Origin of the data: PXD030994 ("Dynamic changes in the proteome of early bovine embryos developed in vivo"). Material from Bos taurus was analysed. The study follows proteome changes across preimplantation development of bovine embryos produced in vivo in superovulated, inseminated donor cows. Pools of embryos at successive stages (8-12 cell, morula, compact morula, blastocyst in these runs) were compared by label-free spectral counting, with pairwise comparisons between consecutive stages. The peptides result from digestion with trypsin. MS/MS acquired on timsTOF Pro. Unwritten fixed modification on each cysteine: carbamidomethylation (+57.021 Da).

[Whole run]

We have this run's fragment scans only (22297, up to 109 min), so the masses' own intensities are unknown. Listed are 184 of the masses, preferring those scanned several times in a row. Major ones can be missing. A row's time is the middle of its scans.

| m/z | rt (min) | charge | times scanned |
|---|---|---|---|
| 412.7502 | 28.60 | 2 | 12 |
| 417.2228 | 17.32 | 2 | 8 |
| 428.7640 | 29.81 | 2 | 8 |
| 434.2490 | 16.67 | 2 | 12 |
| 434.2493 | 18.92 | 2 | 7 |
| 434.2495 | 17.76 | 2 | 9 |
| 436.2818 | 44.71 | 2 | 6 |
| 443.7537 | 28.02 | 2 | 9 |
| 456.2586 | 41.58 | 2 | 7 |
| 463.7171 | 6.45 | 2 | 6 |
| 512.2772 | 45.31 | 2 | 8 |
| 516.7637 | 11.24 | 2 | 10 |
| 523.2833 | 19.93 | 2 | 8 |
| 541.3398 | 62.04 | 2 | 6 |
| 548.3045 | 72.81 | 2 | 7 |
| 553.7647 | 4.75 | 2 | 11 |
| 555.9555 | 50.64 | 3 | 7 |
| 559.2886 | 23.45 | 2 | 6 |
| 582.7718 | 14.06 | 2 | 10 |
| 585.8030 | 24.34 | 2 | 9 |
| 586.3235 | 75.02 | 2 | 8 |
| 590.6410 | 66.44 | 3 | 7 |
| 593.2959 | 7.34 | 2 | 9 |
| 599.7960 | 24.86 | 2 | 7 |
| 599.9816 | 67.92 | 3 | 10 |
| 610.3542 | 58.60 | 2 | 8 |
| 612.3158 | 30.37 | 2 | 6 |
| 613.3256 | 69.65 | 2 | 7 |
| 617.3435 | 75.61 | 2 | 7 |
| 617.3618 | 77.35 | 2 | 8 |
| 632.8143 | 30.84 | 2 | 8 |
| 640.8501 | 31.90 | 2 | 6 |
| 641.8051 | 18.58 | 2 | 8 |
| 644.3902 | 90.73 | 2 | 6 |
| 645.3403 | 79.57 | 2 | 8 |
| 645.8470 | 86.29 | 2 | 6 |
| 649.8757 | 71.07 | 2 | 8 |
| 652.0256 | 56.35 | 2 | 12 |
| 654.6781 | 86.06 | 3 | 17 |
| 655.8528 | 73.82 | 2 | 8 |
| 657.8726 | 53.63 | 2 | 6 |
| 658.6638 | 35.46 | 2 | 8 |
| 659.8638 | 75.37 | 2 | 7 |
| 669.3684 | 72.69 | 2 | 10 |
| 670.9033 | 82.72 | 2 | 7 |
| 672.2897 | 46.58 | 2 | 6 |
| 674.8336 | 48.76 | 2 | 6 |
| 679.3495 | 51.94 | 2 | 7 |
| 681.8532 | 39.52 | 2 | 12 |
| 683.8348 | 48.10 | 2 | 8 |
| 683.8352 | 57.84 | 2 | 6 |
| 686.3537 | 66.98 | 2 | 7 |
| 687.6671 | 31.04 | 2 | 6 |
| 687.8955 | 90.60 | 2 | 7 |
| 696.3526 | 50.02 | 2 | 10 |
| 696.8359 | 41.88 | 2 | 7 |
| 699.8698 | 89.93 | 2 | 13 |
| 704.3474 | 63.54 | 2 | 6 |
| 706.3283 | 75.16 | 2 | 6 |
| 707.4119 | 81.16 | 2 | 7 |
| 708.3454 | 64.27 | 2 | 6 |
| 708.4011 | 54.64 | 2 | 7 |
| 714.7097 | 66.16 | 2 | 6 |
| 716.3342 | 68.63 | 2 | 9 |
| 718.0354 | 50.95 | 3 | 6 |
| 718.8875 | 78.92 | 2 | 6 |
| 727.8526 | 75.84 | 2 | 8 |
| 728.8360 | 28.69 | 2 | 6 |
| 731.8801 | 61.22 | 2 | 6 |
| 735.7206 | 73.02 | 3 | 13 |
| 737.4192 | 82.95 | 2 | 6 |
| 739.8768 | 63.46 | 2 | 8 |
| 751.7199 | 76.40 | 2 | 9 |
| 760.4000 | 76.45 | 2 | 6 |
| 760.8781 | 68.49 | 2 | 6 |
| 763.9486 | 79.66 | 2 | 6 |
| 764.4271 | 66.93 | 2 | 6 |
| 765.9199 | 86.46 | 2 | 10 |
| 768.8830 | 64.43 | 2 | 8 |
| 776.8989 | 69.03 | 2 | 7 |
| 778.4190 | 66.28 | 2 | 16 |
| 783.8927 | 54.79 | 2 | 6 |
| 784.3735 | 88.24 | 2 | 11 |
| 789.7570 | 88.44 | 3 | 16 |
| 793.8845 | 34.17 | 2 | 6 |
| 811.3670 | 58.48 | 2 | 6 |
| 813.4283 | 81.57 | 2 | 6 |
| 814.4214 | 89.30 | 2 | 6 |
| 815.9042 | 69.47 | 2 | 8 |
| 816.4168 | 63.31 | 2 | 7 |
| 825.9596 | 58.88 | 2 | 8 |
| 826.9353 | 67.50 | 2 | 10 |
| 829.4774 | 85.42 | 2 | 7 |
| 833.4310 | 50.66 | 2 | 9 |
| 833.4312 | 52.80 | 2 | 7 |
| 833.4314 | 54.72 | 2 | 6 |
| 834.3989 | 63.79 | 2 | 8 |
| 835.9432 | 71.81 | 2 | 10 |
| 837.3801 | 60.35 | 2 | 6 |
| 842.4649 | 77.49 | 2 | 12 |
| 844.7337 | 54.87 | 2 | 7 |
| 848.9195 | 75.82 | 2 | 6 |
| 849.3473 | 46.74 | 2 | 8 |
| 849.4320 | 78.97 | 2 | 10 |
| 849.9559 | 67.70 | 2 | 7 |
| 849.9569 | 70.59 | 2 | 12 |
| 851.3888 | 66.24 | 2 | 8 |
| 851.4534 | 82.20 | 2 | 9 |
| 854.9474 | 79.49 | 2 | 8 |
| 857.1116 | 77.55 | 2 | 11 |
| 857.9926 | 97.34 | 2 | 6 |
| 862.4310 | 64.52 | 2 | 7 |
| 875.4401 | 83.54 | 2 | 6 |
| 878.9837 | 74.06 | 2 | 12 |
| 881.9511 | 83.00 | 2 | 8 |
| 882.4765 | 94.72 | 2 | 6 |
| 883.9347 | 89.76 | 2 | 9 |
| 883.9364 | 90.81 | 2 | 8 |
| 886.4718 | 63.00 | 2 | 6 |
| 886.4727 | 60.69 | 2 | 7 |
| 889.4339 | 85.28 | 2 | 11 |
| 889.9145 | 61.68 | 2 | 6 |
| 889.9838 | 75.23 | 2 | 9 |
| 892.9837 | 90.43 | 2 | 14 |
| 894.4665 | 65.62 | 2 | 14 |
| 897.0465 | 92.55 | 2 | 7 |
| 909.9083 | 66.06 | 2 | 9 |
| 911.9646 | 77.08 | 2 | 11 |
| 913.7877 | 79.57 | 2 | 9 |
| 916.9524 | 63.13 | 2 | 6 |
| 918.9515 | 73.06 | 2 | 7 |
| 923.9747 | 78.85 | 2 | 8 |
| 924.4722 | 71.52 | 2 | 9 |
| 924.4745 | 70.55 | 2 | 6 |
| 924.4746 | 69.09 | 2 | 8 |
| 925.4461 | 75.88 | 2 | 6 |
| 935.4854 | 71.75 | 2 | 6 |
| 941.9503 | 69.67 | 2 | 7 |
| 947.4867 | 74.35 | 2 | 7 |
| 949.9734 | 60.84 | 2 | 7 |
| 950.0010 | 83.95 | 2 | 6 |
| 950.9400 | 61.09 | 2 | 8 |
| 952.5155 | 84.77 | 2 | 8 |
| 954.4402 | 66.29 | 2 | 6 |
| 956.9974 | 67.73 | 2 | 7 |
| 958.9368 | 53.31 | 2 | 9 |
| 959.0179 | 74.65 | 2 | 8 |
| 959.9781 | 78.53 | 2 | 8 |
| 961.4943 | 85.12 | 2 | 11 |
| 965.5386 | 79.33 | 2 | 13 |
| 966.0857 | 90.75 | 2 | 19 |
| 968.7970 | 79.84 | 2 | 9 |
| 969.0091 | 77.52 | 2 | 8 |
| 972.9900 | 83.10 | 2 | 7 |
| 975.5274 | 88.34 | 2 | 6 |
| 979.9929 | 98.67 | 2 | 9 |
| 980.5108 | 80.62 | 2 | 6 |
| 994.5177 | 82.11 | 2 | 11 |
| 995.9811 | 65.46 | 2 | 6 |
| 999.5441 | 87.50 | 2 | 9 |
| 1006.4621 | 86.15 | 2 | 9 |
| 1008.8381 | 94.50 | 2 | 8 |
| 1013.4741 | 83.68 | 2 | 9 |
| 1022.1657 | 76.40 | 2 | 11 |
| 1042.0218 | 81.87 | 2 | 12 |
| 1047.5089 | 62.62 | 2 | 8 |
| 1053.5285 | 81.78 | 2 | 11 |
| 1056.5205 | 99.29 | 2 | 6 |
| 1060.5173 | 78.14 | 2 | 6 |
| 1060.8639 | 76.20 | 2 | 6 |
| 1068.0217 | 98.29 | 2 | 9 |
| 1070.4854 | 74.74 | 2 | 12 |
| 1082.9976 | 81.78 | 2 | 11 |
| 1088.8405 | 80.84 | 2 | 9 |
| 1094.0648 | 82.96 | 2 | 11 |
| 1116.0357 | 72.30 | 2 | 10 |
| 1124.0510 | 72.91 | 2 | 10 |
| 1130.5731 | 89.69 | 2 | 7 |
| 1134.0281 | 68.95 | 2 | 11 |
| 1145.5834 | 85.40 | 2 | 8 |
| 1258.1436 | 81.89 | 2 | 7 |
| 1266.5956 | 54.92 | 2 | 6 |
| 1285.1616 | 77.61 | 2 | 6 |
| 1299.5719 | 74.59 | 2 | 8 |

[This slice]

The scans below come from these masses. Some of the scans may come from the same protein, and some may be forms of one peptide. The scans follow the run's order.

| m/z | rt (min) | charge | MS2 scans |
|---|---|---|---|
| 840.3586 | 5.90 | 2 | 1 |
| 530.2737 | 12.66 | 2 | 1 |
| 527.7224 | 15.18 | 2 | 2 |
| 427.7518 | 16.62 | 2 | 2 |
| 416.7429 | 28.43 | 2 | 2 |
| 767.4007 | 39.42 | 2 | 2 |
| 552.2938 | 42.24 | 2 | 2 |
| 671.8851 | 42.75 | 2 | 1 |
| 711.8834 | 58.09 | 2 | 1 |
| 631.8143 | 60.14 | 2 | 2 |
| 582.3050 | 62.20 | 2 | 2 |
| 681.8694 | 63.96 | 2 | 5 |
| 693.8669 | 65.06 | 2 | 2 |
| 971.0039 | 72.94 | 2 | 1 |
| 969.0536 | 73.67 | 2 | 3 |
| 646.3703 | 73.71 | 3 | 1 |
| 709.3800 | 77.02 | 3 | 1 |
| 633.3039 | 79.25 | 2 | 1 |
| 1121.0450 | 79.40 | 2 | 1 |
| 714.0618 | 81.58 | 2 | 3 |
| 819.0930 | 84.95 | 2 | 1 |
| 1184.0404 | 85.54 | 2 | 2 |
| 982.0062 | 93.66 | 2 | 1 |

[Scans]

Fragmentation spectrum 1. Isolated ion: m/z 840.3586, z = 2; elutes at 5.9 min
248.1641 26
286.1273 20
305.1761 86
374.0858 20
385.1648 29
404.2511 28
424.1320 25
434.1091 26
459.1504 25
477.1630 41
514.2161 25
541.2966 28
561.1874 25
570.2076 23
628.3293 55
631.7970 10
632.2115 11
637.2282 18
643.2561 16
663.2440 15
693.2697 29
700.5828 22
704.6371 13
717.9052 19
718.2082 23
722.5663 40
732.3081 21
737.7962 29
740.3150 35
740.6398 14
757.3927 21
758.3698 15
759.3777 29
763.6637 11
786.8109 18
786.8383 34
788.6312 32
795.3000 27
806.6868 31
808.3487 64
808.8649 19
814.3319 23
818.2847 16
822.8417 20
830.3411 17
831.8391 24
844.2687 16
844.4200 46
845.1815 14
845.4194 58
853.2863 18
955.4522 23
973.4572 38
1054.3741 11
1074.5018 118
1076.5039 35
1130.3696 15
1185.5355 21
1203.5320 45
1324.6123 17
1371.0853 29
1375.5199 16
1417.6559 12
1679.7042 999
Proposed sequence: AEM[Oxidation]EETESESHVGTK (prob. 99%)
Protein: CCAAT/enhancer-binding protein zeta (CEBPZ, F1MHM7)
Assignments: 248.1641 = y2 | 305.1761 = y3 | 404.2511 = y4 | 459.1504 = b4-18 | 477.1630 = b4 | 628.3293 = y6 | 643.2561 = b6-64 | 740.3150 = y13(2+) | 757.3927 = y7 | 818.2847 = b7-18 | 831.8391 = prec-17(2+) | 844.4200 = y8 | 955.4522 = y9-18 | 973.4572 = y9 | 1074.5018 = y10 | 1185.5355 = y11-18 | 1203.5320 = y11 | 1375.5199 = b12 | 1679.7042 = prec

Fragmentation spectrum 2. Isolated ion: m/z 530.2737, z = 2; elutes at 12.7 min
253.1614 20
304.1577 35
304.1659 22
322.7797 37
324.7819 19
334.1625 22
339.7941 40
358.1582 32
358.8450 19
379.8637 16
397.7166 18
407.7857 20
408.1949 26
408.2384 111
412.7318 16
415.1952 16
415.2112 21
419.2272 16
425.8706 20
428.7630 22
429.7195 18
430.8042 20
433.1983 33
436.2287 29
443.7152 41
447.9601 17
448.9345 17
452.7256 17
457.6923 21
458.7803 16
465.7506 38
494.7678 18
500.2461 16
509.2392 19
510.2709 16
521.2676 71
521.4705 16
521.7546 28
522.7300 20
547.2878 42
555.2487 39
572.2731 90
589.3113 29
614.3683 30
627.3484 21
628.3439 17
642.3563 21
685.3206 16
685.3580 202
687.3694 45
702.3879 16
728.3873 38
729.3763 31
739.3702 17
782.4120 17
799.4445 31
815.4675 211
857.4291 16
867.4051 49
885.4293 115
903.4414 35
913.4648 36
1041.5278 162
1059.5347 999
Proposed sequence: EDLIREER (prob. 99%)
Protein: U5 small nuclear ribonucleoprotein 200 kDa helicase (SNRNP200, E1BH78)
Assignments: 304.1577 = y2 | 358.1582 = b3 | 408.2384 = y6(2+) | 415.1952 = y3-18 | 433.1983 = y3 | 465.7506 = y7(2+) | 521.2676 = prec-18(2+) | 521.7546 = prec-17(2+) | 572.2731 = y4-17 | 589.3113 = y4 | 627.3484 = b5 | 685.3580 = y5-17 | 702.3879 = y5 | 739.3702 = b6-17 | 815.4675 = y6 | 857.4291 = a7 | 867.4051 = b7-18 | 885.4293 = b7 | 913.4648 = y7-17 | 1059.5347 = prec

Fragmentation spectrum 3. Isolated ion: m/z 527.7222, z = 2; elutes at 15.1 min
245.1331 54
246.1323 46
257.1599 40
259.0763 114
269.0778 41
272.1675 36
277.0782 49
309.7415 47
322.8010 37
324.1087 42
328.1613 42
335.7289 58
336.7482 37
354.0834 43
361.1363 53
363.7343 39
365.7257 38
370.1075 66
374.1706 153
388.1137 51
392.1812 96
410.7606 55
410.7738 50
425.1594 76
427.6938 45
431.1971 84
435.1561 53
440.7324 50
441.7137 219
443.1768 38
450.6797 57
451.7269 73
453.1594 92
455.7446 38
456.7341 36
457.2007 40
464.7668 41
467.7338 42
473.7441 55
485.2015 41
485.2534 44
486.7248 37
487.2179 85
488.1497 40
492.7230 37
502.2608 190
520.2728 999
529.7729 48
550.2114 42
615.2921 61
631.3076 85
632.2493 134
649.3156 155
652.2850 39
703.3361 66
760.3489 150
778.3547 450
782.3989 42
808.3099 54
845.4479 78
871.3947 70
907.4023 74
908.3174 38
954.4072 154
Proposed sequence: EM[Oxidation]EEPFEK (prob. 99%)
Protein: Adenylosuccinate lyase (ADSL, A3KN12)
Assignments: 259.0763 = b2-18 | 374.1706 = int. EPF | 388.1137 = b3-18 | 502.2608 = y4-18 | 520.2728 = y4 | 631.3076 = y5-18 | 649.3156 = y5 | 760.3489 = y6-18 | 778.3547 = y6 | 907.4023 = y7-18 | 908.3174 = b7

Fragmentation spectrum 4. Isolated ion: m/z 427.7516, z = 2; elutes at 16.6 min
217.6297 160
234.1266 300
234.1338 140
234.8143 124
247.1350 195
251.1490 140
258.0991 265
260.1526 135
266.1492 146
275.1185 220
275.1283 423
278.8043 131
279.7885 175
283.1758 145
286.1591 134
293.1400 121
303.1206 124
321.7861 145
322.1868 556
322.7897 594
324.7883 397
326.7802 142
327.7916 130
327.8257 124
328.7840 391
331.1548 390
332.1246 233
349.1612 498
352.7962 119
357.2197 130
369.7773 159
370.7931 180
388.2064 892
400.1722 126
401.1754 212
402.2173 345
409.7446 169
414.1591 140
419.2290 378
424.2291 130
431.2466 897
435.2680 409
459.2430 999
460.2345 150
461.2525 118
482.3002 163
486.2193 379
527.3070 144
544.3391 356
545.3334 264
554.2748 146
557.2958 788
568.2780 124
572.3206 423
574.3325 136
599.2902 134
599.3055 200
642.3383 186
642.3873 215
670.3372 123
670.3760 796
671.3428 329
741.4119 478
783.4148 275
Proposed sequence: no confident match

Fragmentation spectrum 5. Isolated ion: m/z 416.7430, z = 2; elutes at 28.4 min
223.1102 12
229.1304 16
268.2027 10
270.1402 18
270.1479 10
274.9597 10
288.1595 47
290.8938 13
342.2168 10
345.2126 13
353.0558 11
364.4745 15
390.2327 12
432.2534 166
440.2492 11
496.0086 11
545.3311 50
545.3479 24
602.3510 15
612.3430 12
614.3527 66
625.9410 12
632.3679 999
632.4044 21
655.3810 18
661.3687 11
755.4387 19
Proposed sequence: TVSISPTK (prob. 90%); or SISISVAR (prob. 5%)
Protein: Fibrous sheath CABYR-binding protein (FSCB, Q2T9N0)
Assignments, taking the likeliest candidate: 270.1479 = b3-18 | 288.1595 = b3 | 345.2126 = y3 | 432.2534 = y4 | 545.3311 = y5 | 614.3527 = y6-18 | 632.3679 = y6

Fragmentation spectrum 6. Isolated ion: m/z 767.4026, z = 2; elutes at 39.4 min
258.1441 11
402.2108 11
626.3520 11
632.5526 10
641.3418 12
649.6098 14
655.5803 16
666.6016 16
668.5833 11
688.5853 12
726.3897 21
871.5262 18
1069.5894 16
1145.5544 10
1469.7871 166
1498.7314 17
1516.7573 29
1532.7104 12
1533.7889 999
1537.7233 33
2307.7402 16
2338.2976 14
Proposed sequence: GIEM[Oxidation]SEVRLNLEK (prob. 60%)
Protein: Dihydrolipoyl dehydrogenase, mitochondrial (DLD, F1N206), if the peptide is right
Assignments: 258.1441 = y2-18 | 871.5262 = y7 | 1069.5894 = y9-18 | 1145.5544 = b10 | 1533.7889 = prec

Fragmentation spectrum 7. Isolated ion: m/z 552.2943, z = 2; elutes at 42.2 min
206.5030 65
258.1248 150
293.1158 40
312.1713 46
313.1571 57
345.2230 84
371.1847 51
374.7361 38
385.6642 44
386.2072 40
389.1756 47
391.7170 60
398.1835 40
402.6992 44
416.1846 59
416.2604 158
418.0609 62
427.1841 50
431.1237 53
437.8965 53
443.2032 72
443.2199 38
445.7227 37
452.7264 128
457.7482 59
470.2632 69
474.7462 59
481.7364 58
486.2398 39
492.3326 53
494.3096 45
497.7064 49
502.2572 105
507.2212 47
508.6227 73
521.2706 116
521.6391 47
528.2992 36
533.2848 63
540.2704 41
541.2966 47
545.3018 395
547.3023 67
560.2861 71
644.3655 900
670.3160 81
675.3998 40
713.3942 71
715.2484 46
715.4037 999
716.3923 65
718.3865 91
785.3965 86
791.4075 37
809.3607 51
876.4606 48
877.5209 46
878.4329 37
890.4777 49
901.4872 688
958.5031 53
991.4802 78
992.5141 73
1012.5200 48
Proposed sequence: TTWAVEAVAR (prob. 99%)
Protein: Growth arrest-specific protein 6 (GAS6, A0AAA9SCN2)
Assignments: 258.1248 = int. WA | 345.2230 = y3 | 389.1756 = b3 | 416.2604 = y4 | 545.3018 = y5 | 644.3655 = y6 | 670.3160 = b6-18 | 715.4037 = y7 | 901.4872 = y8

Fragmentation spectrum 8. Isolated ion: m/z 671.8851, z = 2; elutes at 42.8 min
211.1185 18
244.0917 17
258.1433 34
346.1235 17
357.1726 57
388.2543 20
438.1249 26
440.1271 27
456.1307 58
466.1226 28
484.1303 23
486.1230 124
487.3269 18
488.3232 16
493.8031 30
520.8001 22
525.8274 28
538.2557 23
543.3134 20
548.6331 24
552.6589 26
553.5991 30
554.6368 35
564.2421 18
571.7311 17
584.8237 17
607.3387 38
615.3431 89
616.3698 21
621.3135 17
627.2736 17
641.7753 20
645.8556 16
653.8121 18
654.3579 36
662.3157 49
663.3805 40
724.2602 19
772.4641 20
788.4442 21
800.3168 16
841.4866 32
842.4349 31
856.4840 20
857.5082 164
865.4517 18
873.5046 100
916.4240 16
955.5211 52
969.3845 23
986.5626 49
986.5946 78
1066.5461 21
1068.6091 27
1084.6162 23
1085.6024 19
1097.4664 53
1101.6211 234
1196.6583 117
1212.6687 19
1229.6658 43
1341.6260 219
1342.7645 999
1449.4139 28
Proposed sequence: LQDLTLRDLQK (prob. 99%)
Protein: Hypoxia up-regulated protein 1 (HYOU1, A0A3Q1MJM1)
Assignments: 258.1433 = y2-17 | 357.1726 = b3 | 388.2543 = y3 | 493.8031 = y8(2+) | 615.3431 = y10(2+) | 663.3805 = prec-17(2+) | 772.4641 = y6 | 856.4840 = y7-17 | 873.5046 = y7 | 955.5211 = b8 | 986.5946 = y8 | 1068.6091 = b9 | 1101.6211 = y9 | 1196.6583 = b10 | 1212.6687 = y10-17 | 1229.6658 = y10 | 1342.7645 = prec

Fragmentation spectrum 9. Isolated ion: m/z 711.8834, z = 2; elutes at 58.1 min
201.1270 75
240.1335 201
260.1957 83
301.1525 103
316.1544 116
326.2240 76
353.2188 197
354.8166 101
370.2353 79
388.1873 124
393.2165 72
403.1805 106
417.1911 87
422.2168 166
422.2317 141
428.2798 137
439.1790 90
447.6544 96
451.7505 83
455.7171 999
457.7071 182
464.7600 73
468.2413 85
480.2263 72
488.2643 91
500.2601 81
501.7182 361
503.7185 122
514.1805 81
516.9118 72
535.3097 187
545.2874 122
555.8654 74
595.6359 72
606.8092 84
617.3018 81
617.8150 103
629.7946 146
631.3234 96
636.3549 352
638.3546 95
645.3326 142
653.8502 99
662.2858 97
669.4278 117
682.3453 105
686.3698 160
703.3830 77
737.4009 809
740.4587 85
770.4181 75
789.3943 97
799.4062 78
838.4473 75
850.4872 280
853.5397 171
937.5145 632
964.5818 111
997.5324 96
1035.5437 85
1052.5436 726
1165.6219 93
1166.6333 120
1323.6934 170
Proposed sequence: VASLDSLTTITSSK (prob. 99%)
Protein: RNA helicase (A0AAA9TSS4)
Assignments: 240.1335 = b3-18 | 353.2188 = b4-18 | 403.1805 = int. SLDS | 468.2413 = b5-18 | 535.3097 = y5 | 636.3549 = y6 | 686.3698 = b7 | 737.4009 = y7 | 850.4872 = y8 | 937.5145 = y9 | 1052.5436 = y10 | 1165.6219 = y11 | 1166.6333 = y11+i | 1323.6934 = y13

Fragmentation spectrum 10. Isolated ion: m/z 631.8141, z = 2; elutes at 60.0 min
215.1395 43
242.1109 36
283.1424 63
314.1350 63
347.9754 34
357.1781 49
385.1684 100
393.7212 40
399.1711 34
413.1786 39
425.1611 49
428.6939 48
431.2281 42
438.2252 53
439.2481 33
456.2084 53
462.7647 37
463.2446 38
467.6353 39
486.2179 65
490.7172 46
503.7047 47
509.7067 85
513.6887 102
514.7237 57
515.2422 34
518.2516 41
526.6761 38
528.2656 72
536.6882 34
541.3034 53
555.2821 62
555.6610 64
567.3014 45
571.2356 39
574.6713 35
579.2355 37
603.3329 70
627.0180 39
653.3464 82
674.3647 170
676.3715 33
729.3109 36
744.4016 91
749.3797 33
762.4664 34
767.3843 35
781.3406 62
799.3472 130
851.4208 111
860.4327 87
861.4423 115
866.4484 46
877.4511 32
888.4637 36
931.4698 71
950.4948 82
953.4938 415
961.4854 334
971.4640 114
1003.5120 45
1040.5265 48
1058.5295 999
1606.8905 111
Proposed sequence: GFPTDAALDDIK (prob. 90%)
Protein: Lupus La protein homolog (SSB, P10881)
Assignments: 314.1350 = int. PTD | 385.1684 = int. PTDA | 456.2084 = int. PTDAA | 603.3329 = y5 | 674.3647 = y6 | 860.4327 = y8 | 961.4854 = y9 | 1040.5265 = y10-18 | 1058.5295 = y10

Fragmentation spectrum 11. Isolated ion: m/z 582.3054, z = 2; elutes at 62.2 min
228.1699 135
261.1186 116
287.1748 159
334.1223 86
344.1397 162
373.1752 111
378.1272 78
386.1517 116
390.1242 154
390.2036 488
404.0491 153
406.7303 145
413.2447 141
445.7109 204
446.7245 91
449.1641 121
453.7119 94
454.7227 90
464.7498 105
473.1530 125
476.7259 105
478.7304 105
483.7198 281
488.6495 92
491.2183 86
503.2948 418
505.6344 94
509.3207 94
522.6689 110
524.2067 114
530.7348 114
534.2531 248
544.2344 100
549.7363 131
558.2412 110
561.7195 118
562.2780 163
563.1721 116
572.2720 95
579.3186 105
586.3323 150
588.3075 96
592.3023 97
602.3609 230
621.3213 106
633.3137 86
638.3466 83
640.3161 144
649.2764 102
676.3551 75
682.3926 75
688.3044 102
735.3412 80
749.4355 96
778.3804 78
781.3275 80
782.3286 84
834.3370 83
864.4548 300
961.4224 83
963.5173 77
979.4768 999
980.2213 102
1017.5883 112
Proposed sequence: ALDDFVLGSAR (prob. 99%)
Protein: PRA1 family protein 2 (PRAF2, Q2KHX3)
Assignments: 378.1272 = int. DDF | 390.2036 = y4 | 503.2948 = y5 | 544.2344 = b5-18 | 602.3609 = y6 | 749.4355 = y7 | 864.4548 = y8 | 979.4768 = y9

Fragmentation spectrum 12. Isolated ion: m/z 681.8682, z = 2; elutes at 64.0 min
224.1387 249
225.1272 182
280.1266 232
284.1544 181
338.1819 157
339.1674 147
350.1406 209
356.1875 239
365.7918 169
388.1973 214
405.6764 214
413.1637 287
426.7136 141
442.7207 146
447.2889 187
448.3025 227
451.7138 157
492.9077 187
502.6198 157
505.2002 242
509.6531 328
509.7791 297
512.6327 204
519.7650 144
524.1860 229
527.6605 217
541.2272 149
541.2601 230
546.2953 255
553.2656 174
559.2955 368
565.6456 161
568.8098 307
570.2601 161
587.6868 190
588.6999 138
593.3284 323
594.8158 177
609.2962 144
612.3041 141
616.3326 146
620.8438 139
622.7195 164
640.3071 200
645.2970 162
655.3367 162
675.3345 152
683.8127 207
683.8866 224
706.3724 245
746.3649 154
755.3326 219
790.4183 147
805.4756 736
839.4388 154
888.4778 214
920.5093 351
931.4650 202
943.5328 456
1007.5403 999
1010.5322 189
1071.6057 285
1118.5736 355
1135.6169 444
Proposed sequence: NLQSDVLM[Oxidation]TVVK (prob. 90%)
Protein: ATP-dependent DNA/RNA helicase DHX36 (DHX36, Q05B79)
Assignments: 338.1819 = b3-18 | 339.1674 = b3-17 | 356.1875 = b3 | 541.2272 = b5-17 | 559.2955 = y10-18(2+) | 593.3284 = y5 | 616.3326 = y11-17(2+) | 805.4756 = y7 | 920.5093 = y8 | 1007.5403 = y9 | 1071.6057 = y10-64 | 1118.5736 = y10-17 | 1135.6169 = y10

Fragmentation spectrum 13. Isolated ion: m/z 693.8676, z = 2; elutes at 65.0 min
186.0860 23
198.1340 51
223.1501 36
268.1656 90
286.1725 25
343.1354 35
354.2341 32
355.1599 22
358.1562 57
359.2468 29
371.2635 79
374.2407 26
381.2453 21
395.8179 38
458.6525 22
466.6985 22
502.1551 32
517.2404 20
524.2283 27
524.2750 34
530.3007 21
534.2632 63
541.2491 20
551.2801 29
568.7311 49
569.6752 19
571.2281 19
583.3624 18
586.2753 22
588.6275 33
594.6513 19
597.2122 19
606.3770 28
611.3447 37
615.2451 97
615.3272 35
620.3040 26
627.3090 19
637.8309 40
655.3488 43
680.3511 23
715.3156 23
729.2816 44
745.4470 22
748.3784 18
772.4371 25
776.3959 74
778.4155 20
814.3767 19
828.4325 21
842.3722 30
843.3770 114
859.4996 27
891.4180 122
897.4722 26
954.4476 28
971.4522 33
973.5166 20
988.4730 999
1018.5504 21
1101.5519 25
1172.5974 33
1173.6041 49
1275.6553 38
Proposed sequence: LTALPDELCNLK (prob. 99%)
Protein: Leucine-rich repeat-containing protein 57 (LRRC57, A0AAF6DM03)
Assignments: 268.1656 = b3-18 | 286.1725 = b3 | 358.1562 = int. DEL | 374.2407 = y3 | 381.2453 = b4-18 | 517.2404 = y4-17 | 534.2632 = y4 | 551.2801 = y9(2+) | 611.3447 = b6 | 615.2451 = int. PDELC | 729.2816 = int. PDELCN | 776.3959 = y6 | 891.4180 = y7 | 971.4522 = y8-17 | 988.4730 = y8 | 1101.5519 = y9 | 1172.5974 = y10

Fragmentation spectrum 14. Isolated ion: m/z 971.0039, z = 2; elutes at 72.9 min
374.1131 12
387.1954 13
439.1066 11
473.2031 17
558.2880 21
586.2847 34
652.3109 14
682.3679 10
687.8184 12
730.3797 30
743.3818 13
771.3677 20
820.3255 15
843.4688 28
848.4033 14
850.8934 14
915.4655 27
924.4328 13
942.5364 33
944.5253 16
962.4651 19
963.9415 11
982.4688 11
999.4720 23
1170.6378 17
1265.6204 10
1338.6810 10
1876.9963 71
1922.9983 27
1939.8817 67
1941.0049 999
Proposed sequence: LPDM[Oxidation]LNAEVVLGNVQNAK (prob. 90%)
Protein: U5 small nuclear ribonucleoprotein 200 kDa helicase (SNRNP200, E1BH78)
Assignments: 473.2031 = b4 | 558.2880 = a5 | 586.2847 = b5 | 730.3797 = y7 | 771.3677 = b7 | 843.4688 = y8 | 942.5364 = y9 | 999.4720 = b9 | 1170.6378 = y11 | 1338.6810 = y13-17 | 1941.0049 = prec

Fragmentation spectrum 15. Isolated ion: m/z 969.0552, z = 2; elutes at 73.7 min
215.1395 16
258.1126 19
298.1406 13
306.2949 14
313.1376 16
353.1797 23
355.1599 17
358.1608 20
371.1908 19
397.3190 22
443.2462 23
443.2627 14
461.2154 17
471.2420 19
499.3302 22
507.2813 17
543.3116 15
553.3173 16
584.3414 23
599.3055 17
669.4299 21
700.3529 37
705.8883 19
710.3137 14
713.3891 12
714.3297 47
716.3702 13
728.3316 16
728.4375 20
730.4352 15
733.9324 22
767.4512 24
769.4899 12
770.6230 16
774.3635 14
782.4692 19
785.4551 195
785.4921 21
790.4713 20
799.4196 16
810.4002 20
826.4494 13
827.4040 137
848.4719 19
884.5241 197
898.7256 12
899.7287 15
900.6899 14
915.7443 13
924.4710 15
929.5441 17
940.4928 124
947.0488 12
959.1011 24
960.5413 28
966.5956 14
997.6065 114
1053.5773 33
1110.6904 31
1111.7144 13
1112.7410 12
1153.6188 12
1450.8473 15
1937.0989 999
Proposed sequence: LDEIEQVILVGGATRVPK (prob. 99%)
Protein: Hypoxia up-regulated protein 1 (HYOU1, A0A3Q1MJM1)
Assignments: 353.1797 = int. IEQ-18 | 358.1608 = b3 | 371.1908 = int. IEQ | 443.2462 = a4 | 471.2420 = b4 | 499.3302 = y4 | 728.3316 = b6 | 728.4375 = y7 | 733.9324 = y14(2+) | 767.4512 = y8-18 | 785.4551 = y8 | 790.4713 = y15(2+) | 827.4040 = b7 | 884.5241 = y9 | 940.4928 = b8 | 960.5413 = prec-17(2+) | 997.6065 = y10 | 1053.5773 = b9 | 1110.6904 = y11 | 1937.0989 = prec

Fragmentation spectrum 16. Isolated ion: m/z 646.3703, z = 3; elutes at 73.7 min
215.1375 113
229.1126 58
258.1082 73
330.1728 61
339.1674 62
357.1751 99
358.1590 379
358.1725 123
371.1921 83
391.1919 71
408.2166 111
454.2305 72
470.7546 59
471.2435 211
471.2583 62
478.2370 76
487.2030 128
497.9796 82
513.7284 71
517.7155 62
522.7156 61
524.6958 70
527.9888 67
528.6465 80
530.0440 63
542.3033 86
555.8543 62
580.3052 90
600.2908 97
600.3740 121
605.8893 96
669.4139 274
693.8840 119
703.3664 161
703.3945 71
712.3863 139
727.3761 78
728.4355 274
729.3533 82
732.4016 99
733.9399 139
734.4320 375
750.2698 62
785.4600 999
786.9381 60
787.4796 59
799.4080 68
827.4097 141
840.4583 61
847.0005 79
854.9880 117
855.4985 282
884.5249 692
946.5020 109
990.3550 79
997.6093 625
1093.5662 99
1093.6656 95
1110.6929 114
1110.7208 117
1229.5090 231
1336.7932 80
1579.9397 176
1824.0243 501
The same neutral mass as scan 15, in a different charge state and at about the same time. Shared peaks include scan 15's b4, b7, y7, y8, y9, y10, y11 and y14(2+).
Proposed sequence: LDEIEQVILVGGATRVPK (prob. 99%)
Protein: Hypoxia up-regulated protein 1 (HYOU1, A0A3Q1MJM1)
Assignments: 229.1126 = b2 | 258.1082 = int. EQ | 339.1674 = int. EQV-18 | 357.1751 = int. EQV | 358.1590 = b3 | 371.1921 = int. IEQ | 471.2435 = b4 | 487.2030 = int. DEIE | 555.8543 = y11(2+) | 600.2908 = b5 | 600.3740 = y5 | 669.4139 = y13(2+) | 728.4355 = y7 | 733.9399 = y14(2+) | 785.4600 = y8 | 827.4097 = b7 | 854.9880 = y16(2+) | 884.5249 = y9 | 997.6093 = y10 | 1093.6656 = y11-17 | 1110.6929 = y11 | 1579.9397 = y15 | 1824.0243 = y17

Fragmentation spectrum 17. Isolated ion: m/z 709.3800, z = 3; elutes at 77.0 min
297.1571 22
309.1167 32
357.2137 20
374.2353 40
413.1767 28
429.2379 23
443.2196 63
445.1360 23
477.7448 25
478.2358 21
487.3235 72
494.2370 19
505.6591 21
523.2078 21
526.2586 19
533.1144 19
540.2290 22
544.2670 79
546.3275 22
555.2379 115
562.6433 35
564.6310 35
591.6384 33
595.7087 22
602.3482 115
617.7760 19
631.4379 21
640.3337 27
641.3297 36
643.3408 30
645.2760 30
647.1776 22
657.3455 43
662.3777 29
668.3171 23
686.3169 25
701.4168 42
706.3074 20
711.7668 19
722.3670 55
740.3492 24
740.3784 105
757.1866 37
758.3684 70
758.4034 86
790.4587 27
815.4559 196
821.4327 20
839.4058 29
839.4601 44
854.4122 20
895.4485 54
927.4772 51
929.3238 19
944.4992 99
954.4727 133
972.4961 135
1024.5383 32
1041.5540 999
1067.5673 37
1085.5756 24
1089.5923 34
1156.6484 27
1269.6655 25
Proposed sequence: TILSNQTVDIPENVDINLK (prob. 99%)
Protein: Large ribosomal subunit protein uL6 (RPL9, Q3SYR7)
Assignments: 357.2137 = y3-17 | 374.2353 = y3 | 443.2196 = int. LSNQ | 487.3235 = y4 | 555.2379 = int. PENVD | 602.3482 = y5 | 640.3337 = b6-17 | 657.3455 = b6 | 701.4168 = y6 | 758.4034 = b7 | 815.4559 = y7 | 839.4601 = b8-18 | 927.4772 = y8-17 | 944.4992 = y8 | 954.4727 = b9-18 | 972.4961 = b9 | 1024.5383 = y9-17 | 1041.5540 = y9 | 1067.5673 = b10-18 | 1085.5756 = b10 | 1269.6655 = y11

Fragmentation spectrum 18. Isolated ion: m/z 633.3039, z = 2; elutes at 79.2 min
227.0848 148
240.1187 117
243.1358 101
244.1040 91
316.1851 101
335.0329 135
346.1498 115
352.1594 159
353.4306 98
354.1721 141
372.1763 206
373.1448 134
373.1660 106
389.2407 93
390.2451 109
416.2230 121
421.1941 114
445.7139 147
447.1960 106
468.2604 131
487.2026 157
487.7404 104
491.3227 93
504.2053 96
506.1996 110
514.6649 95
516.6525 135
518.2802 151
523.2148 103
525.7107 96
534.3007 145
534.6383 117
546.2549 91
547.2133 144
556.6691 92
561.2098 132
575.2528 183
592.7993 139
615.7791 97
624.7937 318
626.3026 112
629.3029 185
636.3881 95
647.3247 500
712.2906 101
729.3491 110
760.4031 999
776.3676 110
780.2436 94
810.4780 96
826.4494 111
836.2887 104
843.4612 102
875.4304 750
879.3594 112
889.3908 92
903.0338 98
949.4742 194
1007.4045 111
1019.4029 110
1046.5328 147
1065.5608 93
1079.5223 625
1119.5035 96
Proposed sequence: WGFDLEELEK (prob. 99%)
Protein: Guanine nucleotide-binding protein-like 3 (GNL3, E1BMI6)
Assignments: 244.1040 = b2 | 372.1763 = int. LEE | 373.1660 = b3-18 | 389.2407 = y3 | 487.2026 = int. DLEE | 506.1996 = b4 | 518.2802 = y4 | 624.7937 = prec-17(2+) | 629.3029 = y5-18 | 647.3247 = y5 | 760.4031 = y6 | 875.4304 = y7 | 1079.5223 = y9 | 1119.5035 = b9

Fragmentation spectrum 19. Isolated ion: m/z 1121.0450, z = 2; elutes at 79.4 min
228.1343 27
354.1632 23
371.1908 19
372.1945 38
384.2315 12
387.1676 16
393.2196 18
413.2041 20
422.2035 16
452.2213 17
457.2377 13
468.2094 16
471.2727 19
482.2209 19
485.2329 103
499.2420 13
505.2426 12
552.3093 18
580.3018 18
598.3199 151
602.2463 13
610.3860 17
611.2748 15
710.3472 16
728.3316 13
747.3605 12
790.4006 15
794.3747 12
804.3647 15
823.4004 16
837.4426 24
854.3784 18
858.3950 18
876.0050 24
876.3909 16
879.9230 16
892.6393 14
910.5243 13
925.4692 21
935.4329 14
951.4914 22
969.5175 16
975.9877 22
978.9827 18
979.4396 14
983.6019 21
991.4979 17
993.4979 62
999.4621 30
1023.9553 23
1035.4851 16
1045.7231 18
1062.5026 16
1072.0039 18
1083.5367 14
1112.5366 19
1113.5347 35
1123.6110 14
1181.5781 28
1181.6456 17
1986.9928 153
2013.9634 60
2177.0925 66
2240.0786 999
Proposed sequence: VQQELPFM[Oxidation]ATENIIMAM[Dioxidation]VK (prob. 20%); or VQQELPFM[Oxidation]ATENIIM[Dioxidation]AMVK (prob. 15%)
Protein: Adenylosuccinate lyase (ADSL, A3KN12), if the peptide is right
Assignments, taking the likeliest candidate: 228.1343 = b2 | 457.2377 = a4 | 468.2094 = b4-17 | 485.2329 = b4 | 580.3018 = b5-18 | 598.3199 = b5 | 611.2748 = y5 | 837.4426 = y7 | 925.4692 = b8-64 | 951.4914 = y8 | 1062.5026 = y18-18(2+) | 1112.5366 = prec-17(2+) | 1181.5781 = y10 | 2013.9634 = y17

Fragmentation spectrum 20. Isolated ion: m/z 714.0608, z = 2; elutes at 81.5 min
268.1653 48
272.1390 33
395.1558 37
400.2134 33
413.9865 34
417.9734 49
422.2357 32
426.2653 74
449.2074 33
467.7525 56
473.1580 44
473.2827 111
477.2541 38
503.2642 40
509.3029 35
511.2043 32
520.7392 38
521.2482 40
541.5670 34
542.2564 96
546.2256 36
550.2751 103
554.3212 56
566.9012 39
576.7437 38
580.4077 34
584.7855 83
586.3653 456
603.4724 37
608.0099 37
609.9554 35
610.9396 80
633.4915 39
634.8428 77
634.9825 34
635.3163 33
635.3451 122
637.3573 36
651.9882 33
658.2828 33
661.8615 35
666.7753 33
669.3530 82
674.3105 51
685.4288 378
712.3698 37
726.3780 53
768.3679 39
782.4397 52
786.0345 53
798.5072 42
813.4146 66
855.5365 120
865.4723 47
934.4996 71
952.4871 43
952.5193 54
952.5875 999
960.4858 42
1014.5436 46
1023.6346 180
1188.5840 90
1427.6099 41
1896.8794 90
Proposed sequence: no peptide assigned

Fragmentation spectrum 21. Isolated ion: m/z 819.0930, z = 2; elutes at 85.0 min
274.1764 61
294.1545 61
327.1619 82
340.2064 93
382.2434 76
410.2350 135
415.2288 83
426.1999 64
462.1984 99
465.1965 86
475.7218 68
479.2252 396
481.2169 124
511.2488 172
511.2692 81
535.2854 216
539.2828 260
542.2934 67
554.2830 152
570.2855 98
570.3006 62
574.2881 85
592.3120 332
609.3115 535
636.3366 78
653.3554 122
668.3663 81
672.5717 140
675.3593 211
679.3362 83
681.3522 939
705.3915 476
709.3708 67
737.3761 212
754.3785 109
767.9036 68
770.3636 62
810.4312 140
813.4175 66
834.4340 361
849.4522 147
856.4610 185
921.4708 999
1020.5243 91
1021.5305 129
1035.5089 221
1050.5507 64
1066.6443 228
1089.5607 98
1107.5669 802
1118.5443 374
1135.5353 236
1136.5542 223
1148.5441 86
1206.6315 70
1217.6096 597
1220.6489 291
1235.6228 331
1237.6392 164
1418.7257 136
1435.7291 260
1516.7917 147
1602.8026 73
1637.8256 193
Proposed sequence: unidentified

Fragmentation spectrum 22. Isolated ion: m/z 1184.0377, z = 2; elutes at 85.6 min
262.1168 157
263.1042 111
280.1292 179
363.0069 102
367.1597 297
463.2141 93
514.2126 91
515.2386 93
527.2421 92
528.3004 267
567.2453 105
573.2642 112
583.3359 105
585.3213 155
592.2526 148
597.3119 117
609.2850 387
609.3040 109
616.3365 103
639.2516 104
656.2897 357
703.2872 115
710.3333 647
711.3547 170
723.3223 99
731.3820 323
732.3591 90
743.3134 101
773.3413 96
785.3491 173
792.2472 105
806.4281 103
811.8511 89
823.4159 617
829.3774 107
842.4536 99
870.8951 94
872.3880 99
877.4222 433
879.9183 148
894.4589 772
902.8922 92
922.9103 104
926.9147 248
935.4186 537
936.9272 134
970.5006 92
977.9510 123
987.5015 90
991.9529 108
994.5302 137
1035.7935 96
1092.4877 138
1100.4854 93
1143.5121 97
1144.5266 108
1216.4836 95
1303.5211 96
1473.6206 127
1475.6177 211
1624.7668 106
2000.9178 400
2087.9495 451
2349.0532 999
Proposed sequence: QTPEEASGTEEGSAVALTELSNF (prob. 90%)
Protein: Retinoic acid receptor responder (Tazarotene induced) 1 (RARRES1, Q0P5D6)
Assignments: 262.1168 = y2-18 | 263.1042 = y2-17 | 280.1292 = y2 | 367.1597 = y3 | 463.2141 = y4-17 | 514.2126 = int. PEEAS | 567.2453 = b5-18 | 592.2526 = y5-17 | 609.2850 = y5 | 639.2516 = b6-17 | 656.2897 = b6 | 710.3333 = y6 | 743.3134 = b7 | 823.4159 = y7 | 877.4222 = y8-17 | 894.4589 = y8 | 1216.4836 = b12 | 1303.5211 = b13 | 1473.6206 = b15 | 1624.7668 = y16 | 2000.9178 = b20 | 2087.9495 = b21

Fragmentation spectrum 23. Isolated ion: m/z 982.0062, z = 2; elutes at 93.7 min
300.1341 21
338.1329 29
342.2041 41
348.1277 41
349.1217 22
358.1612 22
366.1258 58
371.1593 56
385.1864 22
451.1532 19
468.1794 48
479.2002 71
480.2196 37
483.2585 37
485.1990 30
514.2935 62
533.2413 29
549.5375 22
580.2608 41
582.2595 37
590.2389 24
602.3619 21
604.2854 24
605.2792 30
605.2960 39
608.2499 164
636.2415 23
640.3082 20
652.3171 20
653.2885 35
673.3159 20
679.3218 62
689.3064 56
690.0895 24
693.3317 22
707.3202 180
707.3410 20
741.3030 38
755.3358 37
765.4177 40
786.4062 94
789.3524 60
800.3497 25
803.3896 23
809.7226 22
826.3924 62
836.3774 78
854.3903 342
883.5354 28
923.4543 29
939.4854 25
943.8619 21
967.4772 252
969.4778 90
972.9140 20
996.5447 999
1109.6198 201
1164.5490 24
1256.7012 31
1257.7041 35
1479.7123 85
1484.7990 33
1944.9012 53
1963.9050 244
Proposed sequence: DSYIEVFLPLGSQPELR (prob. 99%)
Protein: Acyl-coenzyme A thioesterase 9, mitochondrial (ACOT9, Q3SWX2)
Assignments: 338.1329 = a3 | 366.1258 = b3 | 514.2935 = y4 | 580.2608 = a5 | 590.2389 = b5-18 | 608.2499 = b5 | 679.3218 = a6 | 689.3064 = b6-18 | 707.3202 = b6 | 786.4062 = y7 | 826.3924 = a7 | 836.3774 = b7-18 | 854.3903 = b7 | 967.4772 = b8 | 996.5447 = y9 | 1109.6198 = y10 | 1256.7012 = y11 | 1257.7041 = y11+i | 1484.7990 = y13

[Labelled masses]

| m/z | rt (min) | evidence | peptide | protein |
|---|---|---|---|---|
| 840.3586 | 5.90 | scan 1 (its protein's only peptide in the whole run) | AEM[Oxidation]EETESESHVGTK | CEBPZ (rests on one peptide) |
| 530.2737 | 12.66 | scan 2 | EDLIREER | SNRNP200 |
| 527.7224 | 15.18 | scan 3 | EM[Oxidation]EEPFEK | ADSL |
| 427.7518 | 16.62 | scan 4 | not assigned | - |
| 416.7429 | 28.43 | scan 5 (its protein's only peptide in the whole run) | TVSISPTK | FSCB (rests on one peptide) |
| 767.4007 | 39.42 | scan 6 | GIEM[Oxidation]SEVRLNLEK (uncertain) | DLD, if the peptide is right |
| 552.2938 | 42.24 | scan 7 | TTWAVEAVAR | GAS6 |
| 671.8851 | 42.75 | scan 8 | LQDLTLRDLQK | HYOU1 |
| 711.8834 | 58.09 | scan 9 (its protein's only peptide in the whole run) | VASLDSLTTITSSK | RNA helicase (A0AAA9TSS4) (rests on one peptide) |
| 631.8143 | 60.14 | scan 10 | GFPTDAALDDIK | SSB |
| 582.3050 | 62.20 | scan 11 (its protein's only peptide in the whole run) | ALDDFVLGSAR | PRAF2 (rests on one peptide) |
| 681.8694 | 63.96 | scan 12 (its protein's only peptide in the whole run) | NLQSDVLM[Oxidation]TVVK | DHX36 (rests on one peptide) |
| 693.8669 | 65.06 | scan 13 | LTALPDELCNLK | LRRC57 |
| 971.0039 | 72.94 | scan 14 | LPDM[Oxidation]LNAEVVLGNVQNAK | SNRNP200 |
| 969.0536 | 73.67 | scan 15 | LDEIEQVILVGGATRVPK | HYOU1 |
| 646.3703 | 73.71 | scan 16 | LDEIEQVILVGGATRVPK | HYOU1 |
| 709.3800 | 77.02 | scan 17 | TILSNQTVDIPENVDINLK | RPL9 |
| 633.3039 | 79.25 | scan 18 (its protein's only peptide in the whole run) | WGFDLEELEK | GNL3 (rests on one peptide) |
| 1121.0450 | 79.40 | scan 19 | VQQELPFM[Oxidation]ATENIIMAM[Dioxidation]VK (only a guess) | ADSL, if the peptide is right |
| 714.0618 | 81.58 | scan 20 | not assigned | - |
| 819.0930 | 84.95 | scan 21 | not assigned | - |
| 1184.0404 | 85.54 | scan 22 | QTPEEASGTEEGSAVALTELSNF | RARRES1 |
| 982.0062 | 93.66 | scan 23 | DSYIEVFLPLGSQPELR | ACOT9 |

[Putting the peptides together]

- Scans 2 and 14: 2 peptides of U5 small nuclear ribonucleoprotein 200 kDa helicase (SNRNP200, E1BH78). These scans cover residues 369-376 and 897-914 of its 2136 residues.
- Scans 8, 15 and 16: 2 peptides of Hypoxia up-regulated protein 1 (HYOU1, A0A3Q1MJM1). These scans cover residues 421-438 and 770-780 of its 1049 residues.